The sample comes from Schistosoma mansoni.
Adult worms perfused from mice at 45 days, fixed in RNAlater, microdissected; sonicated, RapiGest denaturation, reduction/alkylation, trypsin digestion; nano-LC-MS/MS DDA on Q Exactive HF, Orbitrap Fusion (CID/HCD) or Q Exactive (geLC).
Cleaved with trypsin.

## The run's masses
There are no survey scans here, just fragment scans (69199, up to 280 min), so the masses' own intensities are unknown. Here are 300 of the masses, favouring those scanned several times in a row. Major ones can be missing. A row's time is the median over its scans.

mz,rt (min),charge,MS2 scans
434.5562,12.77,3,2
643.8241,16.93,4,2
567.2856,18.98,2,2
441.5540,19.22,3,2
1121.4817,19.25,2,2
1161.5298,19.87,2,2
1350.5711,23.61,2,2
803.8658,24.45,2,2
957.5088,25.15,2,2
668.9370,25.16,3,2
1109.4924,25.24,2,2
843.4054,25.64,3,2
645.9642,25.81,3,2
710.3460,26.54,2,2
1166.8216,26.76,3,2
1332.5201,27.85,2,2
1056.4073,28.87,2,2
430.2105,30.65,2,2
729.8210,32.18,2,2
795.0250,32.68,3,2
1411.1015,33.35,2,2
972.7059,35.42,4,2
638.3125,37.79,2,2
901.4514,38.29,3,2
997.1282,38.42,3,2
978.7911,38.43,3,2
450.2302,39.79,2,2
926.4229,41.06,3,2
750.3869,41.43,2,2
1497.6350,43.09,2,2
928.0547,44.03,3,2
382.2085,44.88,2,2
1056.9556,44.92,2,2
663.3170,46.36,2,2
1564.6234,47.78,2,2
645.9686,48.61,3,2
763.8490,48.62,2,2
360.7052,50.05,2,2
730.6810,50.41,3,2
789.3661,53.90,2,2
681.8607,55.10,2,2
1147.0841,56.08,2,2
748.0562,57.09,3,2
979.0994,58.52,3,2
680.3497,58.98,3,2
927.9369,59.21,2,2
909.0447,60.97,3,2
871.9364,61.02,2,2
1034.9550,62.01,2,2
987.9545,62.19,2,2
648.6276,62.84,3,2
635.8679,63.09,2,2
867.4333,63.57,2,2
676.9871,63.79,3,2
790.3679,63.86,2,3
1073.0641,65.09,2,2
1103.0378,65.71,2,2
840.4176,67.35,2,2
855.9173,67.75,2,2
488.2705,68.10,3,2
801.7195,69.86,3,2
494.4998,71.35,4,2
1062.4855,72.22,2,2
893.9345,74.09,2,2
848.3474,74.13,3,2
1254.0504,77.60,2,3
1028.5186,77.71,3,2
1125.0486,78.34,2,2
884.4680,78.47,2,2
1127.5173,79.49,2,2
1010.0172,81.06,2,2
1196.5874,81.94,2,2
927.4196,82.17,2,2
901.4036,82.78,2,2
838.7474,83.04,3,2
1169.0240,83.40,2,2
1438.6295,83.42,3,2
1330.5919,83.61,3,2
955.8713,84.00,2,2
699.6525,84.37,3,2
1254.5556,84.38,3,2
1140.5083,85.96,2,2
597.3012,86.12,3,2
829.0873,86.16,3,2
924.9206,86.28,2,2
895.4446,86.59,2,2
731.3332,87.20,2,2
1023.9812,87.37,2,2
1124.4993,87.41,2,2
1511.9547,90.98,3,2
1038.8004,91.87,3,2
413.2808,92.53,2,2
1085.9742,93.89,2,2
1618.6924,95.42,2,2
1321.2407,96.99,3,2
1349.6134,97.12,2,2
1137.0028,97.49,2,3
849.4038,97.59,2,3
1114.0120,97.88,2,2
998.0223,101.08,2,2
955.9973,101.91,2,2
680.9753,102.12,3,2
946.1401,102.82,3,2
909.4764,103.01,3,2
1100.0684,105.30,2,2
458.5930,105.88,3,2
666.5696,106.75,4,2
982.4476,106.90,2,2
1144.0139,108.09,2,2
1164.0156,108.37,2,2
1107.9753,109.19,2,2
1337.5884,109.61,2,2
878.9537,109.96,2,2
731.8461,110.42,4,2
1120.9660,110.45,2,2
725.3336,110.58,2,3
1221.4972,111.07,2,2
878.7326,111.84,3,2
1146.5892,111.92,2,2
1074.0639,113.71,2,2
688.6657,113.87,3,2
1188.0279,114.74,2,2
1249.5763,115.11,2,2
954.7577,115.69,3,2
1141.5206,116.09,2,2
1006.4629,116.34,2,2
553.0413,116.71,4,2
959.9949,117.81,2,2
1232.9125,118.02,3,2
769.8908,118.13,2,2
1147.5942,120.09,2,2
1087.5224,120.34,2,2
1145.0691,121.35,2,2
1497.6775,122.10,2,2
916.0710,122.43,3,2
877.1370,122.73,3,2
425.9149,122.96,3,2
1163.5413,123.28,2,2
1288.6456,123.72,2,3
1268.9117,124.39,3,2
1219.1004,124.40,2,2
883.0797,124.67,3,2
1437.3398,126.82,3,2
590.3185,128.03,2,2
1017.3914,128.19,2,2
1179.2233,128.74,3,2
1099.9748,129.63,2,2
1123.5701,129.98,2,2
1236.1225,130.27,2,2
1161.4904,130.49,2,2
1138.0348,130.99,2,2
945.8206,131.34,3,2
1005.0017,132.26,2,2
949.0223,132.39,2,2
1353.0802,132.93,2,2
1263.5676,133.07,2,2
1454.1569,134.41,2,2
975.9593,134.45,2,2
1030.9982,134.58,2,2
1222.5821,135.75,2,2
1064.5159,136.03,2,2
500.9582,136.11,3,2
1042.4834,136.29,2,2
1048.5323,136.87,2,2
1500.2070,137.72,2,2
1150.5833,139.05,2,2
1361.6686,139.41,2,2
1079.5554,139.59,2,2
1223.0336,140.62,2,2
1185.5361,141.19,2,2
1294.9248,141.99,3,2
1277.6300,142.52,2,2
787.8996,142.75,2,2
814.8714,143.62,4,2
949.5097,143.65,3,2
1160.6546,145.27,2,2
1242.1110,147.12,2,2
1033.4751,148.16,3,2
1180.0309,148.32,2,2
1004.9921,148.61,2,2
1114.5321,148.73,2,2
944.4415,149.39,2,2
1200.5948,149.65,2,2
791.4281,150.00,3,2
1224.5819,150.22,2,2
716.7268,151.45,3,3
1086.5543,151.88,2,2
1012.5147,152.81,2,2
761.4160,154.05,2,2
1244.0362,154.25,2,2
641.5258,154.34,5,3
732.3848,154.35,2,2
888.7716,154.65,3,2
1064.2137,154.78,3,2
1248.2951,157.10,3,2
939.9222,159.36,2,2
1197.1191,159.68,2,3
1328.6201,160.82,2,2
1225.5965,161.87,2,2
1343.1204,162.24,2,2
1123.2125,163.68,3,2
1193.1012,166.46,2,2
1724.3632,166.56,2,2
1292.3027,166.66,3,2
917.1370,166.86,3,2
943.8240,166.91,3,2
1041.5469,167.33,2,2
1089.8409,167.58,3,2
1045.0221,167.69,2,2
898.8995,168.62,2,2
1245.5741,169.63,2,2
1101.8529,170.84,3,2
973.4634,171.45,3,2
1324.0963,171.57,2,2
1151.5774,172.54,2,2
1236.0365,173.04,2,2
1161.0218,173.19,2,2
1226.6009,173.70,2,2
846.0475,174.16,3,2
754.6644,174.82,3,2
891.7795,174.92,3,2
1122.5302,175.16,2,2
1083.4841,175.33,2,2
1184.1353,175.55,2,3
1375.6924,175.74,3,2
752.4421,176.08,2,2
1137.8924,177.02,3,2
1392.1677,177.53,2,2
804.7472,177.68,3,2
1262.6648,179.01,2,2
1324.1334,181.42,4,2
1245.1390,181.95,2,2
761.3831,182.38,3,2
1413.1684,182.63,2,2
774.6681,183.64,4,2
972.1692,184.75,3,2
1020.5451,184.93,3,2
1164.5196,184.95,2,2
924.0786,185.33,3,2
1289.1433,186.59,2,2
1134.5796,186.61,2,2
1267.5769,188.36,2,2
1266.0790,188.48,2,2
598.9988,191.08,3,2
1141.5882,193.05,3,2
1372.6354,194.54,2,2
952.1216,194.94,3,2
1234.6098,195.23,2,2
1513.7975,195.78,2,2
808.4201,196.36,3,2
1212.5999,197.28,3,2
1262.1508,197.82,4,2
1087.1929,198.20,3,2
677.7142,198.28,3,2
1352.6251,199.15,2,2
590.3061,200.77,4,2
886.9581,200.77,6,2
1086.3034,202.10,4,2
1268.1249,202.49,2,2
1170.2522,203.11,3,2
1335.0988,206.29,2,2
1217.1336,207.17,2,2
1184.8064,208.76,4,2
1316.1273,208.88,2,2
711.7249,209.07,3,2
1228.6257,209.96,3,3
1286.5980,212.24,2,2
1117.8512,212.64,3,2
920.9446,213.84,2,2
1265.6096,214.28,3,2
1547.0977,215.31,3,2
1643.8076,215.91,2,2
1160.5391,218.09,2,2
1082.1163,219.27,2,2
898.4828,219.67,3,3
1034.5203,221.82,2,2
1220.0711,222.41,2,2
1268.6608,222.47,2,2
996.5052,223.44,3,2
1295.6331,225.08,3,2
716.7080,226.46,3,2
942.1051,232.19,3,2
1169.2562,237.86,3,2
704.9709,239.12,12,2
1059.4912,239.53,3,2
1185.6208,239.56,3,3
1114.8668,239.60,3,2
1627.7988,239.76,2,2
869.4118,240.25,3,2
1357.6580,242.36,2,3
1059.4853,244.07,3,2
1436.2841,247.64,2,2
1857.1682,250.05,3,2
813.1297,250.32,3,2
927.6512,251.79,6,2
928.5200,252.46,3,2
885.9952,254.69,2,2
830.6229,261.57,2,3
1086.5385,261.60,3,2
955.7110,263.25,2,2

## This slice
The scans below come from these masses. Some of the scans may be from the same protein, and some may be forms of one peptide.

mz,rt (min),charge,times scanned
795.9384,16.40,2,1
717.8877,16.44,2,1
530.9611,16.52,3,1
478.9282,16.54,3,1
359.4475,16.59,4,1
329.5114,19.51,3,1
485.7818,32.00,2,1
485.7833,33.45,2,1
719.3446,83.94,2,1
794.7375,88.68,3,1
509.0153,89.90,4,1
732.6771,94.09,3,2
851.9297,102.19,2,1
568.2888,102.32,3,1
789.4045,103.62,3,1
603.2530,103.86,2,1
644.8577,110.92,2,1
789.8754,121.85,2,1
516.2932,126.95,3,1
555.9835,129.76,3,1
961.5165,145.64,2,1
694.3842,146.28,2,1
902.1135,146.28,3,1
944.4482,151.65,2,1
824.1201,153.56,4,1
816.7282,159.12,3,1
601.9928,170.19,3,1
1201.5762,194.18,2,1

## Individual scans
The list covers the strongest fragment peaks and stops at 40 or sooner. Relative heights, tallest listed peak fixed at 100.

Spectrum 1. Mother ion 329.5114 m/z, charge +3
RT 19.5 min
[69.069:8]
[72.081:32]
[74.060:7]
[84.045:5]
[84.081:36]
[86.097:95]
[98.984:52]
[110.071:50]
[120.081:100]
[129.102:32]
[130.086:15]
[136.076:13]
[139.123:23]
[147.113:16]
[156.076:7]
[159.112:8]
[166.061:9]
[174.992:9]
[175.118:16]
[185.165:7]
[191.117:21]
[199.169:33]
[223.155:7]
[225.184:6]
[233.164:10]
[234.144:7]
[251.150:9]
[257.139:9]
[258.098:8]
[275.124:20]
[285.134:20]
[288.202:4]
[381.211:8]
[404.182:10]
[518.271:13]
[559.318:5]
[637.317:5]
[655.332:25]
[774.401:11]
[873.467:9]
Peak annotations: 74.060 y1++ | 84.081 imm. K-NH3 | 86.097 imm. L/I | 110.071 imm. H | 120.081 imm. F | 129.102 y1-H2O | 130.086 y1-NH3 | 147.113 y1 | 191.117 a2 | 223.155 int IH-CO | 234.144 y2 | 251.150 int IH | 257.139 int HF-CO | 275.124 int HH | 285.134 int HF | 381.211 y3 | 518.271 y4 | 637.317 y5-H2O | 655.332 y5
Proposed peptide: AFIHHFSK (firm, 99%)

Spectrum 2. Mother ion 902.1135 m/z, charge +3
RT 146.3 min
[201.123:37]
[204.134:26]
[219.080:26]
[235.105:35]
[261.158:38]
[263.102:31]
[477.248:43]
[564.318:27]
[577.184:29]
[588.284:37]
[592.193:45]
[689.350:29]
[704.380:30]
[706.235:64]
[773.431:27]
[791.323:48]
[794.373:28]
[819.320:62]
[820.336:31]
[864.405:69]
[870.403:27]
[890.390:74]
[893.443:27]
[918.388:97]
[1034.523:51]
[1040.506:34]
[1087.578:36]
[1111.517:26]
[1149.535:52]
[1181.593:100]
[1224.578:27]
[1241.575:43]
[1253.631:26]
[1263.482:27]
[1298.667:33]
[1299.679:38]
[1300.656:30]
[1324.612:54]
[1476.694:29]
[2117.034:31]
Peak annotations: 588.284 b6 | 870.403 y7 | 1181.593 y10 | 1298.667 b14-NH3 | 1299.679 b14-NH3 13C | 1476.694 y13 | 2117.034 y20
Proposed peptide: MGTAQVANIAASISHAPTIVC[Carbamidomethyl]AETYK (tentative, 60%)

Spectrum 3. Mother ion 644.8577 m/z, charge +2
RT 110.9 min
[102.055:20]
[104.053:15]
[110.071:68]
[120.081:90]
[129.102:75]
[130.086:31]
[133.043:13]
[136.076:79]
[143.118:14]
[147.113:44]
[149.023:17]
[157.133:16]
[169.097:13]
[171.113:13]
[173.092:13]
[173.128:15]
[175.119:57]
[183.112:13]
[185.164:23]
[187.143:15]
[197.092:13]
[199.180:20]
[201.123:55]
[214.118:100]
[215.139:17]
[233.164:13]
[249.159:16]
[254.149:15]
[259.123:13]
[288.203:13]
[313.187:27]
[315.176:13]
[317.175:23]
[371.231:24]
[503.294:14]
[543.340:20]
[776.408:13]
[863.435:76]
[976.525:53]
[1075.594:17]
Peak annotations: 133.043 imm. C(cam) | 175.119 y1 | 197.092 b2-NH3 | 214.118 b2 | 313.187 b3 | 315.176 y3-H2O | 503.294 y5 | 776.408 y7 | 863.435 y8 | 976.525 y9 | 1075.594 y10
Proposed peptide: VNVISC[Carbamidomethyl]LGLGTR (firm, 99%)

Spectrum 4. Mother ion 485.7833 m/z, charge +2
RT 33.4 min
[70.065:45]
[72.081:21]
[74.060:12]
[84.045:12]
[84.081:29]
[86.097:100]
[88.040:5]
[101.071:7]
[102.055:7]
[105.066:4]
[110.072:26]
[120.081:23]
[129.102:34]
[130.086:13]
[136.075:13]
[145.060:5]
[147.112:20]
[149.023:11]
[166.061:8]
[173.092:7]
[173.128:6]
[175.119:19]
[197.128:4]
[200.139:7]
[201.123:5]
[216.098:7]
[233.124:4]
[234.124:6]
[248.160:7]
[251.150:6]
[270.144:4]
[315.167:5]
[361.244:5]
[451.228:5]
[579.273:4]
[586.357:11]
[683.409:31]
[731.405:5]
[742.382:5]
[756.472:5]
Peak annotations: 70.065 imm. P | 74.060 imm. T | 84.045 imm. Q-NH3 | 84.081 imm. K-NH3 | 86.097 imm. L/I | 101.071 imm. Q | 129.102 y1-H2O | 130.086 y1-NH3 | 147.112 y1 | 173.128 int SL-CO | 201.123 int SL | 270.144 b3-H2O | 361.244 y3 | 586.357 y5 | 683.409 y6
Proposed peptide: SSLPPQTLK (firm, 98%)

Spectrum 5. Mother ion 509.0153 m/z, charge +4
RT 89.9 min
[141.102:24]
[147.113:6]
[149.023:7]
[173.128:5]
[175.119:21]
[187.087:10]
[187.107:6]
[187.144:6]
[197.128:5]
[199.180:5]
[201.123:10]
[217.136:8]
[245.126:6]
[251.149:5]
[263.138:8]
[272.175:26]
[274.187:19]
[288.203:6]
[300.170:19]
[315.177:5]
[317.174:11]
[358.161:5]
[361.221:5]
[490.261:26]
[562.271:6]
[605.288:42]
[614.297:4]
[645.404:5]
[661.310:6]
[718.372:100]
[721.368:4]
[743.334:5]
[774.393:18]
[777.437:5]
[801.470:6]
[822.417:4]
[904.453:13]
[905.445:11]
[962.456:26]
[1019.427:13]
Peak annotations: 175.119 y1 | 562.271 y4
Proposed peptide: HPFHGVTVTGLLPDHSYR (tentative, 50%); YEVAVPLC[Carbamidomethyl]KQALEDLER (speculative, 15%)
More than one peptide fits the precursor and some of the fragments.

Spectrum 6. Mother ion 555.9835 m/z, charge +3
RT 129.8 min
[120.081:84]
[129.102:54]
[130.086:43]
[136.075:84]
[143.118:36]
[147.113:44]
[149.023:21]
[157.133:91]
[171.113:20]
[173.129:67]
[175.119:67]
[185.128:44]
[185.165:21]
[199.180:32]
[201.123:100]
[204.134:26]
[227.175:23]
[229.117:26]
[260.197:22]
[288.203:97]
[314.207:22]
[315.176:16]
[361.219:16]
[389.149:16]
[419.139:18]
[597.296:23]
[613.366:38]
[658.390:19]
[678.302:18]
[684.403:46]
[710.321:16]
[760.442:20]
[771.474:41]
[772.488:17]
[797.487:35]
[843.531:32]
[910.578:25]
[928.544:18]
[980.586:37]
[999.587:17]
Peak annotations: 129.102 y1-H2O | 130.086 y1-NH3 | 147.113 y1 | 157.133 a2 | 185.128 b2 | 260.197 y2 | 389.149 int MEQ | 772.488 y7 | 843.531 y8 | 980.586 y9
Proposed peptide: LAMEQLHALTGQLIK (good, 90%)

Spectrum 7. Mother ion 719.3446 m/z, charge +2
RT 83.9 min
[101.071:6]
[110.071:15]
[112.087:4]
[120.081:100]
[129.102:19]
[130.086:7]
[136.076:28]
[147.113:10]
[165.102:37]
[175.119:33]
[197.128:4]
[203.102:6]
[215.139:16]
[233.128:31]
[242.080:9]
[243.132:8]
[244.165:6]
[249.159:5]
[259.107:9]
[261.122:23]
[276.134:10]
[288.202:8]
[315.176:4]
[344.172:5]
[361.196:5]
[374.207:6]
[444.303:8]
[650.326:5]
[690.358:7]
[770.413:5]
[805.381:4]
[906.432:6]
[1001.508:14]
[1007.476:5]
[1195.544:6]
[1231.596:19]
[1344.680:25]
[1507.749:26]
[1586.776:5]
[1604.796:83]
Peak annotations: 112.087 imm. R-NH3 | 175.119 y1 | 215.139 a2 | 243.132 b2 | 344.172 y2-NH3 | 361.196 y2 | 690.358 y5 | 805.381 y6 | 906.432 y7 | 1007.476 y8 | 1195.544 y10
Proposed peptide: IESTTTDLSEWR (firm, 99%)

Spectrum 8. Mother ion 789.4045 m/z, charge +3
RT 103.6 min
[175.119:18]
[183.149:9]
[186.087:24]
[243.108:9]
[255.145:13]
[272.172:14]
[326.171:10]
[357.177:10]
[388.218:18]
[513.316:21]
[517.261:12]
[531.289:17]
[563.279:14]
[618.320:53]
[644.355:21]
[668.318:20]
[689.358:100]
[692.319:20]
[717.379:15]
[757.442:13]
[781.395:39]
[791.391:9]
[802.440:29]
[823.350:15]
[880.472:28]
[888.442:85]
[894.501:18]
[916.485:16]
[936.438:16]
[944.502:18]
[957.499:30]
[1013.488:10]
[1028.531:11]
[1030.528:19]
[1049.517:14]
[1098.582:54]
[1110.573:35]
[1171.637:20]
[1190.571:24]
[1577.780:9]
Peak annotations: 175.119 y1 | 326.171 int PVE | 563.279 y5 | 668.318 b6 | 692.319 y6 | 781.395 b7 | 791.391 y7 | 880.472 b8 | 888.442 y8 | 1098.582 y10
Proposed peptide: VAHQTMIVVDSSPLPVEGTETR (good, 90%)
Likely also present: AKSEYEDLLQC[Carbamidomethyl]NNLASSATPR, 3+, precursor 789.71. Ions: 272.172 y2 | 531.289 y5 | 618.320 y6 | 689.358 y7 | 802.440 y8 | 823.350 b7 | 916.485 y9 | 936.438 b8 | 1030.528 y10 | 1049.517 b9

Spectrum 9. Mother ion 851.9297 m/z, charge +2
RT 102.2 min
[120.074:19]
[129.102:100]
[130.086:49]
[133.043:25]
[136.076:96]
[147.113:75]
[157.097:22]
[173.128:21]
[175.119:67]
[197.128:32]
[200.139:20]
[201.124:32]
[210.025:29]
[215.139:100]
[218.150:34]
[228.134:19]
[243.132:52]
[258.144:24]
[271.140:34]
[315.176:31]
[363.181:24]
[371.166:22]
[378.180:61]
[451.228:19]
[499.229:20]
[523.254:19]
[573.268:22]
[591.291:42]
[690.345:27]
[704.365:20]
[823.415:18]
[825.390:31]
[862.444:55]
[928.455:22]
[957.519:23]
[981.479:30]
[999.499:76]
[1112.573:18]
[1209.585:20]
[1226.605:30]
Peak annotations: 129.102 y1-H2O | 130.086 y1-NH3 | 133.043 imm. C(cam) | 147.113 y1 | 200.139 y2-H2O | 201.124 y2-NH3 | 215.139 a2 | 218.150 y2 | 228.134 int LN | 243.132 b2 | 378.180 y3 | 573.268 b5-H2O | 591.291 y5 | 704.365 b6 | 823.415 b7-H2O | 862.444 y8 | 928.455 b8 | 981.479 b9-H2O | 1112.573 b10 | 1209.585 b11-NH3 | 1226.605 b11
Proposed peptide: EIFNSLHSALNVC[Carbamidomethyl]AK (firm, 99%)

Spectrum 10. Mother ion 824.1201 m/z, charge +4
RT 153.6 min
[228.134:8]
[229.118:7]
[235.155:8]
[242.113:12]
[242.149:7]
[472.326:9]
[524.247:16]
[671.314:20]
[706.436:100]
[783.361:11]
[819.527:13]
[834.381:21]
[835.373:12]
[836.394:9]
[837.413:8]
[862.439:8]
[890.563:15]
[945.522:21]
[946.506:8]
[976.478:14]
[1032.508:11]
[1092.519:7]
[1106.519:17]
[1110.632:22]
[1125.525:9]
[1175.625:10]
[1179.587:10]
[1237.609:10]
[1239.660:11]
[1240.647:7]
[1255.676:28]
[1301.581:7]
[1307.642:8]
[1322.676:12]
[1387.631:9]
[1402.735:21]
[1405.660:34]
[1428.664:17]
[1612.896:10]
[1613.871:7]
Peak annotations: 524.247 y4 | 671.314 y5 | 783.361 b6 | 834.381 y6
Proposed peptide: TWHC[Carbamidomethyl]VVGSNYGSNISHVDEGFIYFYADR (tentative, 60%)

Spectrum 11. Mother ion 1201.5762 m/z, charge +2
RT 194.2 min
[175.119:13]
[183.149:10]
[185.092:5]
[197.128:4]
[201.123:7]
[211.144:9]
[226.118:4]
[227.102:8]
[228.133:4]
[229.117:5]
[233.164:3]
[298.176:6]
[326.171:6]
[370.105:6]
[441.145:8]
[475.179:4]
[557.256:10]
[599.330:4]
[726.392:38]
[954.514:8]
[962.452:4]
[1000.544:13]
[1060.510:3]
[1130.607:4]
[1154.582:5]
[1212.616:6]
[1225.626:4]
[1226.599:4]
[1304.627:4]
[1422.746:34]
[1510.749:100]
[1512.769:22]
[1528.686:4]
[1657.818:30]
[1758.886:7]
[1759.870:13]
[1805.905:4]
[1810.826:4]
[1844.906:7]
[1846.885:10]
Peak annotations: 175.119 y1 | 183.149 int PL-CO | 185.092 int SP | 201.123 int LS | 211.144 int PL | 229.117 int ID | 298.176 int SPL | 557.256 b6 | 726.392 y5 | 1154.582 y9 | 1225.626 y10 | 1510.749 y13 | 1657.818 y14
Proposed peptide: GSDSPLSTFPSTAAEIDQFLYR (good, 90%)

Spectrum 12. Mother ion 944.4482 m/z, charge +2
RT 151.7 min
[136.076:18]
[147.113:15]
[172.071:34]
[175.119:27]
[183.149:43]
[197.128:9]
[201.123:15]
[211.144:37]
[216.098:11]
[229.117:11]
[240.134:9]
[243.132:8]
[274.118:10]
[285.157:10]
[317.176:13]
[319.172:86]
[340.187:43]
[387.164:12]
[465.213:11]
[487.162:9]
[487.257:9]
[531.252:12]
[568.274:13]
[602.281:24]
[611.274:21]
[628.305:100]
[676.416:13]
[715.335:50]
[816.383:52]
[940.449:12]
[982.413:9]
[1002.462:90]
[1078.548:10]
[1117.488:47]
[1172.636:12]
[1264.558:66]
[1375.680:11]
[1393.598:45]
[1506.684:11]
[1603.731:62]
Peak annotations: 172.071 b2 | 175.119 y1 | 183.149 int LP-CO | 211.144 int LP | 243.132 int LE | 285.157 b3 | 319.172 y3 | 340.187 int PLE | 487.257 int PLEF | 531.252 y5 | 602.281 int PLEFD | 611.274 y6-NH3 | 628.305 y6 | 715.335 y7 | 816.383 y8 | 1002.462 y9 | 1117.488 y10 | 1264.558 y11 | 1393.598 y12 | 1506.684 y13 | 1603.731 y14
Proposed peptide: GNLPLEFDWTSPPDGSR (firm, 99%)

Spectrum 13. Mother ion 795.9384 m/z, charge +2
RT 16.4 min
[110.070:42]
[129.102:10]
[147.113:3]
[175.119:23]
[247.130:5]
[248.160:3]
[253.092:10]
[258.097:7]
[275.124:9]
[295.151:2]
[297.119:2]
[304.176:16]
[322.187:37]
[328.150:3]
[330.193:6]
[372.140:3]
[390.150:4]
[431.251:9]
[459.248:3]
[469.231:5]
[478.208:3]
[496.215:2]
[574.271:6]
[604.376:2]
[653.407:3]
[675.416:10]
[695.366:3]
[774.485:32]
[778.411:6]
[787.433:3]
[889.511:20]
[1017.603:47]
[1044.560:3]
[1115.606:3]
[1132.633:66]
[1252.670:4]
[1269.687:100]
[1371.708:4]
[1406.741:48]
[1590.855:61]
Peak annotations: 110.070 imm. H | 175.119 y1 | 247.130 int HH-CO | 253.092 int HD | 275.124 int HH | 304.176 b3-H2O | 322.187 b3 | 390.150 int HHD | 431.251 a4 | 459.248 b4 | 496.215 int HDKD | 574.271 b5 | 604.376 y5 | 675.416 y6 | 695.366 y12-NH3++ | 774.485 y7 | 787.433 precursor-NH3++ | 889.511 y8 | 1017.603 y9 | 1115.606 y10-NH3 | 1132.633 y10 | 1252.670 y11-NH3 | 1269.687 y11 | 1406.741 y12
Proposed peptide: ALHHDKDVASTLKR (firm, 99%)

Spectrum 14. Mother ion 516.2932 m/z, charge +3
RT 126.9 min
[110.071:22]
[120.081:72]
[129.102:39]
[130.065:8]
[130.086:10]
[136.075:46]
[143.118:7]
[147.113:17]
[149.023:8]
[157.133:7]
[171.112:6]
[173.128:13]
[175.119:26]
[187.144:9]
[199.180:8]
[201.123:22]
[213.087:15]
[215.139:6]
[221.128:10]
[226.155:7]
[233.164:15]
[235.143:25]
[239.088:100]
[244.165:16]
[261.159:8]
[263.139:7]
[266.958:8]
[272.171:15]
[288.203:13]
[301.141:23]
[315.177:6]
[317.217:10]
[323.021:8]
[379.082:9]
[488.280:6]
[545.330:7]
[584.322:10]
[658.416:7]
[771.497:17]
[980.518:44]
Peak annotations: 120.081 imm. F | 136.075 imm. Y | 175.119 y1 | 584.322 y4 | 980.518 y8
Proposed peptide: IPDLKPGIEYVFR (good, 90%)

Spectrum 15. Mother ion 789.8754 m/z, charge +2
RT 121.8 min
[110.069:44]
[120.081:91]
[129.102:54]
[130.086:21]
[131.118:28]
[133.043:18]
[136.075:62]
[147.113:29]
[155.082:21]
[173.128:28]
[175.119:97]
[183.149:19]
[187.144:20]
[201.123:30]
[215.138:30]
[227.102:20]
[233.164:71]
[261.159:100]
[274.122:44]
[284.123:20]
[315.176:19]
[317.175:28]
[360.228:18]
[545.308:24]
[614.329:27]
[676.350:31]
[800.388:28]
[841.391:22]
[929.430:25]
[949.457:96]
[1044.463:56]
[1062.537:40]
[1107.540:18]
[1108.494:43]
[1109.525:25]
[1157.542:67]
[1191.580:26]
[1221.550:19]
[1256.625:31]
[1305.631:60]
Peak annotations: 133.043 imm. C(cam) | 175.119 y1 | 274.122 b2 | 545.308 y4 | 676.350 y5 | 949.457 y7 | 1062.537 y8 | 1191.580 y9 | 1305.631 y10
Proposed peptide: LC[Carbamidomethyl]NELC[Carbamidomethyl]LMIQER (firm, 99%)

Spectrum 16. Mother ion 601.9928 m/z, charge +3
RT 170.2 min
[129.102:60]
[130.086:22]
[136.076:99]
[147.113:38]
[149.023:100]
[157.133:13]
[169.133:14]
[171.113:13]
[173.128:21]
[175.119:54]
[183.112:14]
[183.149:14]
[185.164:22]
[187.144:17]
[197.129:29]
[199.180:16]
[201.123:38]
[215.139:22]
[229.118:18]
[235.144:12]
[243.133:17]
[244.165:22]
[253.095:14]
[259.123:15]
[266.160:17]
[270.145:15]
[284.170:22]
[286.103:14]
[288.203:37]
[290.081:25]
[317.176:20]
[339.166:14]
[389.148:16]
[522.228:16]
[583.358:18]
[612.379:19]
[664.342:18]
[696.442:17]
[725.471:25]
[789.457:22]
Peak annotations: 129.102 y1-H2O | 130.086 y1-NH3 | 136.076 imm. Y | 147.113 y1 | 266.160 y2-H2O | 270.145 b3-H2O | 284.170 y2 | 389.148 int C[Carbamidomethyl]EV | 583.358 y5 | 696.442 y6
Proposed peptide: SSILC[Carbamidomethyl]EVYGVLTVVHK (good, 90%)

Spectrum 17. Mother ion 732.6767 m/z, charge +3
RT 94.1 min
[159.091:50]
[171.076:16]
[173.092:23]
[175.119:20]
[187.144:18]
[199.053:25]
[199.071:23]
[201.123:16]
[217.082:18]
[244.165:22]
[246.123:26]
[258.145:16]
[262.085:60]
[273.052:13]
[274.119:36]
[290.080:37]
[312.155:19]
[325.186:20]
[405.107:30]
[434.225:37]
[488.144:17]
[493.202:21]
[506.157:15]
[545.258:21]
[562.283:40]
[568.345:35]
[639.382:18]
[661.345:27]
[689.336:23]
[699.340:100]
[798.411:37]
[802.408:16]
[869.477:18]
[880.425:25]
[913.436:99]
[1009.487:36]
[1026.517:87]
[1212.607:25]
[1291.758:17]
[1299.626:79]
Peak annotations: 175.119 y1 | 199.071 b2-H2O | 217.082 b2 | 312.155 b3-H2O | 880.425 b16++
Proposed peptide: DTIGSSDRYASSYIKDDFR (tentative, 50%)

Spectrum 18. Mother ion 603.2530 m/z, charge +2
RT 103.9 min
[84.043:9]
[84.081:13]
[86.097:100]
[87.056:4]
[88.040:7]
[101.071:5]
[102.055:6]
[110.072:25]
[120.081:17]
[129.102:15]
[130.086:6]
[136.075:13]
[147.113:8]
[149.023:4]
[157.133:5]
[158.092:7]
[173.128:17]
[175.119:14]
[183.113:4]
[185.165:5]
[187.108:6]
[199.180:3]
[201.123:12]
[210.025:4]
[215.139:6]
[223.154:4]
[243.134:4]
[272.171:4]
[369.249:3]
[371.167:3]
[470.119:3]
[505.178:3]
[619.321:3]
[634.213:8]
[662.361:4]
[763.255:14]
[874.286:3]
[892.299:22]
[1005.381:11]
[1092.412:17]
Peak annotations: no assignments
Proposed peptide: no reliable match

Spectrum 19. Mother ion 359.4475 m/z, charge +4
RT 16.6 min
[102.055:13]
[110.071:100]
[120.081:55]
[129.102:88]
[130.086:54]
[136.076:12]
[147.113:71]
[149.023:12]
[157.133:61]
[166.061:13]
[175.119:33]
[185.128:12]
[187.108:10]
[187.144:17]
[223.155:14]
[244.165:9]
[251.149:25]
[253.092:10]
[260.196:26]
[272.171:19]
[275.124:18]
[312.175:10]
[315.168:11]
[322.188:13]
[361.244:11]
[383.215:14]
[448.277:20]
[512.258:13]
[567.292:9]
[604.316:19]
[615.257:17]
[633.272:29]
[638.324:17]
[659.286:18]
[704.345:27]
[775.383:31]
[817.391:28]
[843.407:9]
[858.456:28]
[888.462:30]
Peak annotations: 110.071 imm. H | 129.102 y1-H2O | 130.086 y1-NH3 | 147.113 y1 | 157.133 a2 | 185.128 b2 | 260.196 y2 | 322.188 b3 | 361.244 y3 | 448.277 y4 | 817.391 b7
Proposed peptide: ALHHDKDVASTLK (firm, 99%)

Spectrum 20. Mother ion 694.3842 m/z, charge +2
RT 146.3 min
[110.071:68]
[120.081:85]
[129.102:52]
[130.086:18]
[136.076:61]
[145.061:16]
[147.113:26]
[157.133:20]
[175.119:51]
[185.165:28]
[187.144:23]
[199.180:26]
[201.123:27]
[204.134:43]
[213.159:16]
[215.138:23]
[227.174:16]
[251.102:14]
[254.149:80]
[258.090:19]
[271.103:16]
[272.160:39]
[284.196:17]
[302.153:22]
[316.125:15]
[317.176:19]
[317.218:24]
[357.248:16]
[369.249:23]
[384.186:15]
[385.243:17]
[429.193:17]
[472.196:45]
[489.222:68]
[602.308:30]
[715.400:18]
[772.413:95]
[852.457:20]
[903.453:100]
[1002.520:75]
Peak annotations: 175.119 y1 | 185.165 int IV-CO | 199.180 int LI-CO | 201.123 int SL | 213.159 int IV | 227.174 int LI | 254.149 b3-H2O | 258.090 int PC[Carbamidomethyl] | 272.160 b3 | 284.196 int GLL | 302.153 int MGL | 357.248 a4 | 385.243 b4 | 472.196 y4-NH3 | 489.222 y4 | 602.308 y5 | 772.413 y7 | 903.453 y8 | 1002.520 y9
Proposed peptide: ASLIVMGLLPC[Carbamidomethyl]GR at M+1 (good, 90%)

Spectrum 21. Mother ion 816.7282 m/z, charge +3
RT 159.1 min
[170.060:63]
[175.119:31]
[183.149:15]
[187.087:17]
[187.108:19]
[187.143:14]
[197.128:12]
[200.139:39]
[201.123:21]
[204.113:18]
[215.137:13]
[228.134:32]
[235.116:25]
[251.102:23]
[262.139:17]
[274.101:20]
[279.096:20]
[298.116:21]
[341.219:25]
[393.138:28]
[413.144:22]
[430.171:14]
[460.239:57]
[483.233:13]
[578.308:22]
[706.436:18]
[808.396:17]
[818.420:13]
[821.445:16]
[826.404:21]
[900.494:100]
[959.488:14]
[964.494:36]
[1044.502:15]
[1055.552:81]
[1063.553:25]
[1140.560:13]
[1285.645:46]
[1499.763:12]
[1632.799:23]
Peak annotations: 262.139 y2 | 274.101 int SAD | 298.116 b2-NH3 | 413.144 b3-NH3 | 430.171 b3 | 460.239 y4 | 483.233 int PHFT | 821.445 y7 | 1055.552 y9 | 1285.645 y11 | 1499.763 y13
Proposed peptide: WQDVSADFTITEPHFTLPTDK (good, 90%)

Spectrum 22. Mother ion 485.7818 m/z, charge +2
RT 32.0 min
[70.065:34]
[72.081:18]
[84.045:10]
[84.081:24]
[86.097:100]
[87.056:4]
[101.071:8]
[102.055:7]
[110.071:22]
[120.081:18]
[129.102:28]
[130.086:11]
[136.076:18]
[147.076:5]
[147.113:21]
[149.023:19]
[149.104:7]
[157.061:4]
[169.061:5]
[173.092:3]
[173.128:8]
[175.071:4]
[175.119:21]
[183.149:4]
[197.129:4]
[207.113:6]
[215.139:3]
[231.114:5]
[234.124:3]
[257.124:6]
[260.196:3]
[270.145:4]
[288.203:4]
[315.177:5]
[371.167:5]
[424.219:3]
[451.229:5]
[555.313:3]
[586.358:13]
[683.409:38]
The same precursor as scan 4. Shared peaks include that scan's y1, y5 and y6.
Peak annotations: 70.065 imm. P | 84.045 imm. Q-NH3 | 84.081 imm. K-NH3 | 86.097 imm. L/I | 101.071 imm. Q | 129.102 y1-H2O | 130.086 y1-NH3 | 147.076 a2 | 147.113 y1 | 157.061 b2-H2O | 175.071 b2 | 197.129 int TL-H2O | 215.139 int TL | 260.196 y2 | 270.145 b3-H2O | 424.219 int PPQT | 586.358 y5 | 683.409 y6
Proposed peptide: SSLPPQTLK (firm, 99%)

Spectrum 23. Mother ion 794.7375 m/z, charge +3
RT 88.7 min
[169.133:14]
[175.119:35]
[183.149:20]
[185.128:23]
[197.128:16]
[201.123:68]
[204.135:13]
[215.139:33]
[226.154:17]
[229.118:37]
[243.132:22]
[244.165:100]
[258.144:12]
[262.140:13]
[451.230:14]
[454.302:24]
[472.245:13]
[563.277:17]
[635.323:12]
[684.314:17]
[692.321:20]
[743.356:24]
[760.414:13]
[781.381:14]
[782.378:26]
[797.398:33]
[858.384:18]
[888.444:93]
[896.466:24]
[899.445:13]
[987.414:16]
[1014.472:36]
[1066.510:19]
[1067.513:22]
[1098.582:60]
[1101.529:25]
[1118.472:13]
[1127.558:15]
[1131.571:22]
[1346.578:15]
Compared with scan 8, the neutral mass is about 16.00 Da heavier. The peaks in common include scan 8's y1, y5, y6, y8 and y10. Shifted by that mass: scan 8's b6 to 684.314, b7 to 797.398, b8 to 896.466.
Peak annotations: 175.119 y1 | 563.277 y5 | 684.314 b6 | 692.321 y6 | 797.398 b7 | 888.444 y8 | 896.466 b8 | 1098.582 y10
Proposed peptide: VAHQTM[Oxidation]IVVDSSPLPVEGTETR (good, 90%)

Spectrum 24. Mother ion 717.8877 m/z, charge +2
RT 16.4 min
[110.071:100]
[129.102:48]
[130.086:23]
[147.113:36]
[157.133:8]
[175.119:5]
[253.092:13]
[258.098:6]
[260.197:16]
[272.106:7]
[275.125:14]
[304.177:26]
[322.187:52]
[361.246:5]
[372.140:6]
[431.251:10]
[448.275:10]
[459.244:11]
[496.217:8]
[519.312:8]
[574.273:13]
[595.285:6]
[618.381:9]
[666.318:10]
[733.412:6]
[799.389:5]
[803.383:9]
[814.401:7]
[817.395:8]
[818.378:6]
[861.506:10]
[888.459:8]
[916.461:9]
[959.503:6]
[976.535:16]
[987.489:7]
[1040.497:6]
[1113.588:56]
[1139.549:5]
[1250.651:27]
The same neutral mass as scan 19, at another charge and at about the same time. The peaks in common include that scan's b3, b7, y1, y2, y3 and y4.
Peak annotations: 110.071 imm. H | 129.102 y1-H2O | 130.086 y1-NH3 | 147.113 y1 | 157.133 a2 | 253.092 int HD | 260.197 y2 | 275.125 int HH | 304.177 b3-H2O | 322.187 b3 | 361.246 y3 | 431.251 y8++ | 448.275 y4 | 459.244 b4 | 496.217 int HDKD | 519.312 y5 | 574.273 b5 | 618.381 y6 | 733.412 y7 | 799.389 b7-H2O | 817.395 b7 | 861.506 y8 | 916.461 b8 | 959.503 y9-NH3 | 976.535 y9 | 987.489 b9 | 1113.588 y10 | 1250.651 y11
Proposed peptide: ALHHDKDVASTLK (firm, 99%)

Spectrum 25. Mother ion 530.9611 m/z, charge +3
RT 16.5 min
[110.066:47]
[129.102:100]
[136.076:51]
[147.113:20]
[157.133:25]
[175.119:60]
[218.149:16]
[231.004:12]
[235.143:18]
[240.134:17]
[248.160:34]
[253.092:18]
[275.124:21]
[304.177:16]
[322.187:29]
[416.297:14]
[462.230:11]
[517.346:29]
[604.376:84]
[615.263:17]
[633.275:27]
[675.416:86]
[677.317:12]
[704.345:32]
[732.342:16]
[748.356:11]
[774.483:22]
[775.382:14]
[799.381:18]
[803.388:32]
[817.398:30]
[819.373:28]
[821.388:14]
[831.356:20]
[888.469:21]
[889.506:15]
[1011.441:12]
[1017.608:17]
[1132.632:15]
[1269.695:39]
Same neutral mass as scan 13, at another charge and at about the same time. Recurring here: that scan's y1, y5, y6, y7, y8, y9, y10 and y11.
Peak annotations: 157.133 a2 | 175.119 y1 | 253.092 int HD | 275.124 int HH | 304.177 b3-H2O | 322.187 b3 | 416.297 y3 | 517.346 y4 | 604.376 y5 | 675.416 y6 | 774.483 y7 | 799.381 b7-H2O | 817.398 b7 | 889.506 y8 | 1017.608 y9 | 1132.632 y10 | 1269.695 y11
Proposed peptide: ALHHDKDVASTLKR (firm, 99%)

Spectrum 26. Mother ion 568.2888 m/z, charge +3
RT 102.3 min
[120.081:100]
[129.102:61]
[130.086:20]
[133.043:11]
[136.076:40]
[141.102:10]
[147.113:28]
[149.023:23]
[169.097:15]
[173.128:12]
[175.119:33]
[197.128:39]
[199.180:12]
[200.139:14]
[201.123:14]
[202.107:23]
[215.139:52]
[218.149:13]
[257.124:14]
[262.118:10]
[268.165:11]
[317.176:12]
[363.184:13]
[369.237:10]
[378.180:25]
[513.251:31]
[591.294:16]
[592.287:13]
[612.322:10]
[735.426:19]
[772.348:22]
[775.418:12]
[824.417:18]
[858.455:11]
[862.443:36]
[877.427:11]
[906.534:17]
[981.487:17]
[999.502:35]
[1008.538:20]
Same neutral mass as scan 9, in a different charge state and at about the same time. The peaks in common include scan 9's y1, y2, y3, y5 and y8.
Peak annotations: 120.081 imm. F | 129.102 y1-H2O | 130.086 y1-NH3 | 133.043 imm. C(cam) | 147.113 y1 | 200.139 y2-H2O | 201.123 y2-NH3 | 215.139 a2 | 218.149 y2 | 262.118 int FN | 378.180 y3 | 591.294 y5 | 775.418 y7 | 862.443 y8 | 981.487 b9-H2O
Proposed peptide: EIFNSLHSALNVC[Carbamidomethyl]AK (firm, 99%)

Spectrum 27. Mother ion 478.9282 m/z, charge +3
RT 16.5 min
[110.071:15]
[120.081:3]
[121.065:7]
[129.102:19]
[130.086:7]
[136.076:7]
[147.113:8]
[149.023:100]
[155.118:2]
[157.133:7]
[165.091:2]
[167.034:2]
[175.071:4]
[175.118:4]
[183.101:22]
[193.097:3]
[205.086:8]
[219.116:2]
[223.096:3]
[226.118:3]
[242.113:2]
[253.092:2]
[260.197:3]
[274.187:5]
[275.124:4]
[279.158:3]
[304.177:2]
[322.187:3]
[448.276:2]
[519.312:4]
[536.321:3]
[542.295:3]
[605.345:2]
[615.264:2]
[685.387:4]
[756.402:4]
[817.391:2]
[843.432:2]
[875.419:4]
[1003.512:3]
Same neutral mass as scan 19, in a different charge state and at about the same time. Recurring here: that scan's b3, b7, y1, y2 and y4.
Peak annotations: 110.071 imm. H | 129.102 y1-H2O | 130.086 y1-NH3 | 147.113 y1 | 157.133 a2 | 260.197 y2 | 304.177 b3-H2O | 322.187 b3 | 448.276 y4 | 519.312 y5 | 817.391 b7
Proposed peptide: ALHHDKDVASTLK (firm, 99%)

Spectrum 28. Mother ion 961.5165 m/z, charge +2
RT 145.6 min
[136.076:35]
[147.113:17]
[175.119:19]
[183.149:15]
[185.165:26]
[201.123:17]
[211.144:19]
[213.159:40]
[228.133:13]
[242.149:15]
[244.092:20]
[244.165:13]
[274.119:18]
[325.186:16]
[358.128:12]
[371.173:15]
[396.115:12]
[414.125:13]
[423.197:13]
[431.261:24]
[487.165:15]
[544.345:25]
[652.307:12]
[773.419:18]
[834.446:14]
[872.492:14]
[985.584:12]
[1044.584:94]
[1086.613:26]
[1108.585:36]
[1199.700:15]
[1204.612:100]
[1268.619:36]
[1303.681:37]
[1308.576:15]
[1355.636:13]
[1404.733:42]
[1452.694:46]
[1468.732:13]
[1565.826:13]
Peak annotations: 175.119 y1 | 185.165 a2 | 213.159 b2 | 652.307 y6 | 834.446 y8-CH4SO | 1044.584 y10-CH4SO | 1108.585 y10 | 1204.612 y11-CH4SO | 1268.619 y11 | 1303.681 y12-CH4SO | 1404.733 y13-CH4SO | 1468.732 y13
Proposed peptide: VIIQTVC[Carbamidomethyl]PLFVATAM[Oxidation]SR (good, 90%)

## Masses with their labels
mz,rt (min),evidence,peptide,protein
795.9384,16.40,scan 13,ALHHDKDVASTLKR,Dynein light chain (A0A146MGF5)
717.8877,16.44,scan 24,ALHHDKDVASTLK,Dynein light chain (A0A146MGF5)
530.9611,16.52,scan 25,ALHHDKDVASTLKR,Dynein light chain (A0A146MGF5)
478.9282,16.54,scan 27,ALHHDKDVASTLK,Dynein light chain (A0A146MGF5)
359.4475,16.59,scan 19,ALHHDKDVASTLK,Dynein light chain (A0A146MGF5)
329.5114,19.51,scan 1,AFIHHFSK,"Steroid dehydrogenase, putative (A0A3Q0KC68)"
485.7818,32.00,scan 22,SSLPPQTLK,Putative membrane traffic protein (G4V9S3)
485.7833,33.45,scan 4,SSLPPQTLK,Putative membrane traffic protein (G4V9S3)
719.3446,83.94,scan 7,IESTTTDLSEWR,Translation initiation factor eIF2B subunit delta (A0A5K4EVN4)
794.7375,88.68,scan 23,VAHQTM[Oxidation]IVVDSSPLPVEGTETR,Jab1/MPN domain metalloenzyme (M67 family) (A0A3Q0KLT6)
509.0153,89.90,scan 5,HPFHGVTVTGLLPDHSYR (uncertain),"Titin (A0A5K4F423), if the peptide is right"
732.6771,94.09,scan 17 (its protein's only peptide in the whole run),DTIGSSDRYASSYIKDDFR (only a guess),"Trematode Eggshell Synthesis domain containing protein (G4LYJ9), if the peptide is right (rests on one peptide)"
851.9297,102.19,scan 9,EIFNSLHSALNVC[Carbamidomethyl]AK,Putative membrane traffic protein (G4V9S3)
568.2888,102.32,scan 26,EIFNSLHSALNVC[Carbamidomethyl]AK,Putative membrane traffic protein (G4V9S3)
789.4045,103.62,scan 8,VAHQTMIVVDSSPLPVEGTETR,Jab1/MPN domain metalloenzyme (M67 family) (A0A3Q0KLT6)
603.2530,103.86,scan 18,unlabelled,-
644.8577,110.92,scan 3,VNVISC[Carbamidomethyl]LGLGTR,Translation initiation factor eIF2B subunit delta (A0A5K4EVN4)
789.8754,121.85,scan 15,LC[Carbamidomethyl]NELC[Carbamidomethyl]LMIQER,Putative membrane traffic protein (G4V9S3)
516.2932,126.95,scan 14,IPDLKPGIEYVFR,Titin (A0A5K4F423)
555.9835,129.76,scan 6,LAMEQLHALTGQLIK,Jab1/MPN domain metalloenzyme (M67 family) (A0A3Q0KLT6)
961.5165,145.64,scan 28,VIIQTVC[Carbamidomethyl]PLFVATAM[Oxidation]SR,"Steroid dehydrogenase, putative (A0A3Q0KC68)"
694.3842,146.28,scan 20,ASLIVMGLLPC[Carbamidomethyl]GR at M+1,Putative platelet-activating factor acetylhydrolase ib (A0A3Q0KHP9)
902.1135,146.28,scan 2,MGTAQVANIAASISHAPTIVC[Carbamidomethyl]AETYK (uncertain),"Translation initiation factor eIF2B subunit delta (A0A5K4EVN4), if the peptide is right"
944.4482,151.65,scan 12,GNLPLEFDWTSPPDGSR,Dipeptidyl peptidase 1 (G4VG42)
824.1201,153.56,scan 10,TWHC[Carbamidomethyl]VVGSNYGSNISHVDEGFIYFYADR (uncertain),"Dynein light chain (A0A146MGF5), if the peptide is right"
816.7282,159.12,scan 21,WQDVSADFTITEPHFTLPTDK,Titin (A0A5K4F423)
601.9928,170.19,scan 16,SSILC[Carbamidomethyl]EVYGVLTVVHK,Late endosomal/lysosomal adaptor and MAPK and MTOR activator 5 (A0A3Q0KVC2)
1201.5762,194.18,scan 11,GSDSPLSTFPSTAAEIDQFLYR,Ubiquinone biosynthesis protein (A0A3Q0KEM3)

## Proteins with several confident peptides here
- Scans 1 and 28: 2 peptides of Steroid dehydrogenase, putative (A0A3Q0KC68). These scans cover residues 218-225 and 238-254 of its 319 residues.
- Scans 3 and 7: 2 peptides of Translation initiation factor eIF2B subunit delta (A0A5K4EVN4). These scans cover residues 136-147 and 486-497 of its 546 residues. Scan 2 may belong here too.
- Scans 4, 9, 15, 22 and 26: 3 peptides of Putative membrane traffic protein (G4V9S3). These scans cover residues 37-48, 123-131 and 248-262 of its 495 residues.
- Scans 6, 8 and 23: 2 peptides of Jab1/MPN domain metalloenzyme (M67 family) (A0A3Q0KLT6). These scans cover residues 107-128 and 326-340 of its 347 residues.
- Scans 13, 19, 24, 25 and 27: 2 peptides of Dynein light chain (c3412_g1_i1, A0A146MGF5). These scans cover residues 31-44 of its 91 residues. Scan 10 may belong here too.
- Scans 14 and 21: 2 peptides of Titin (A0A5K4F423). These scans cover residues 347-367 and 3741-3753 of its 8564 residues. Scan 5 may belong here too.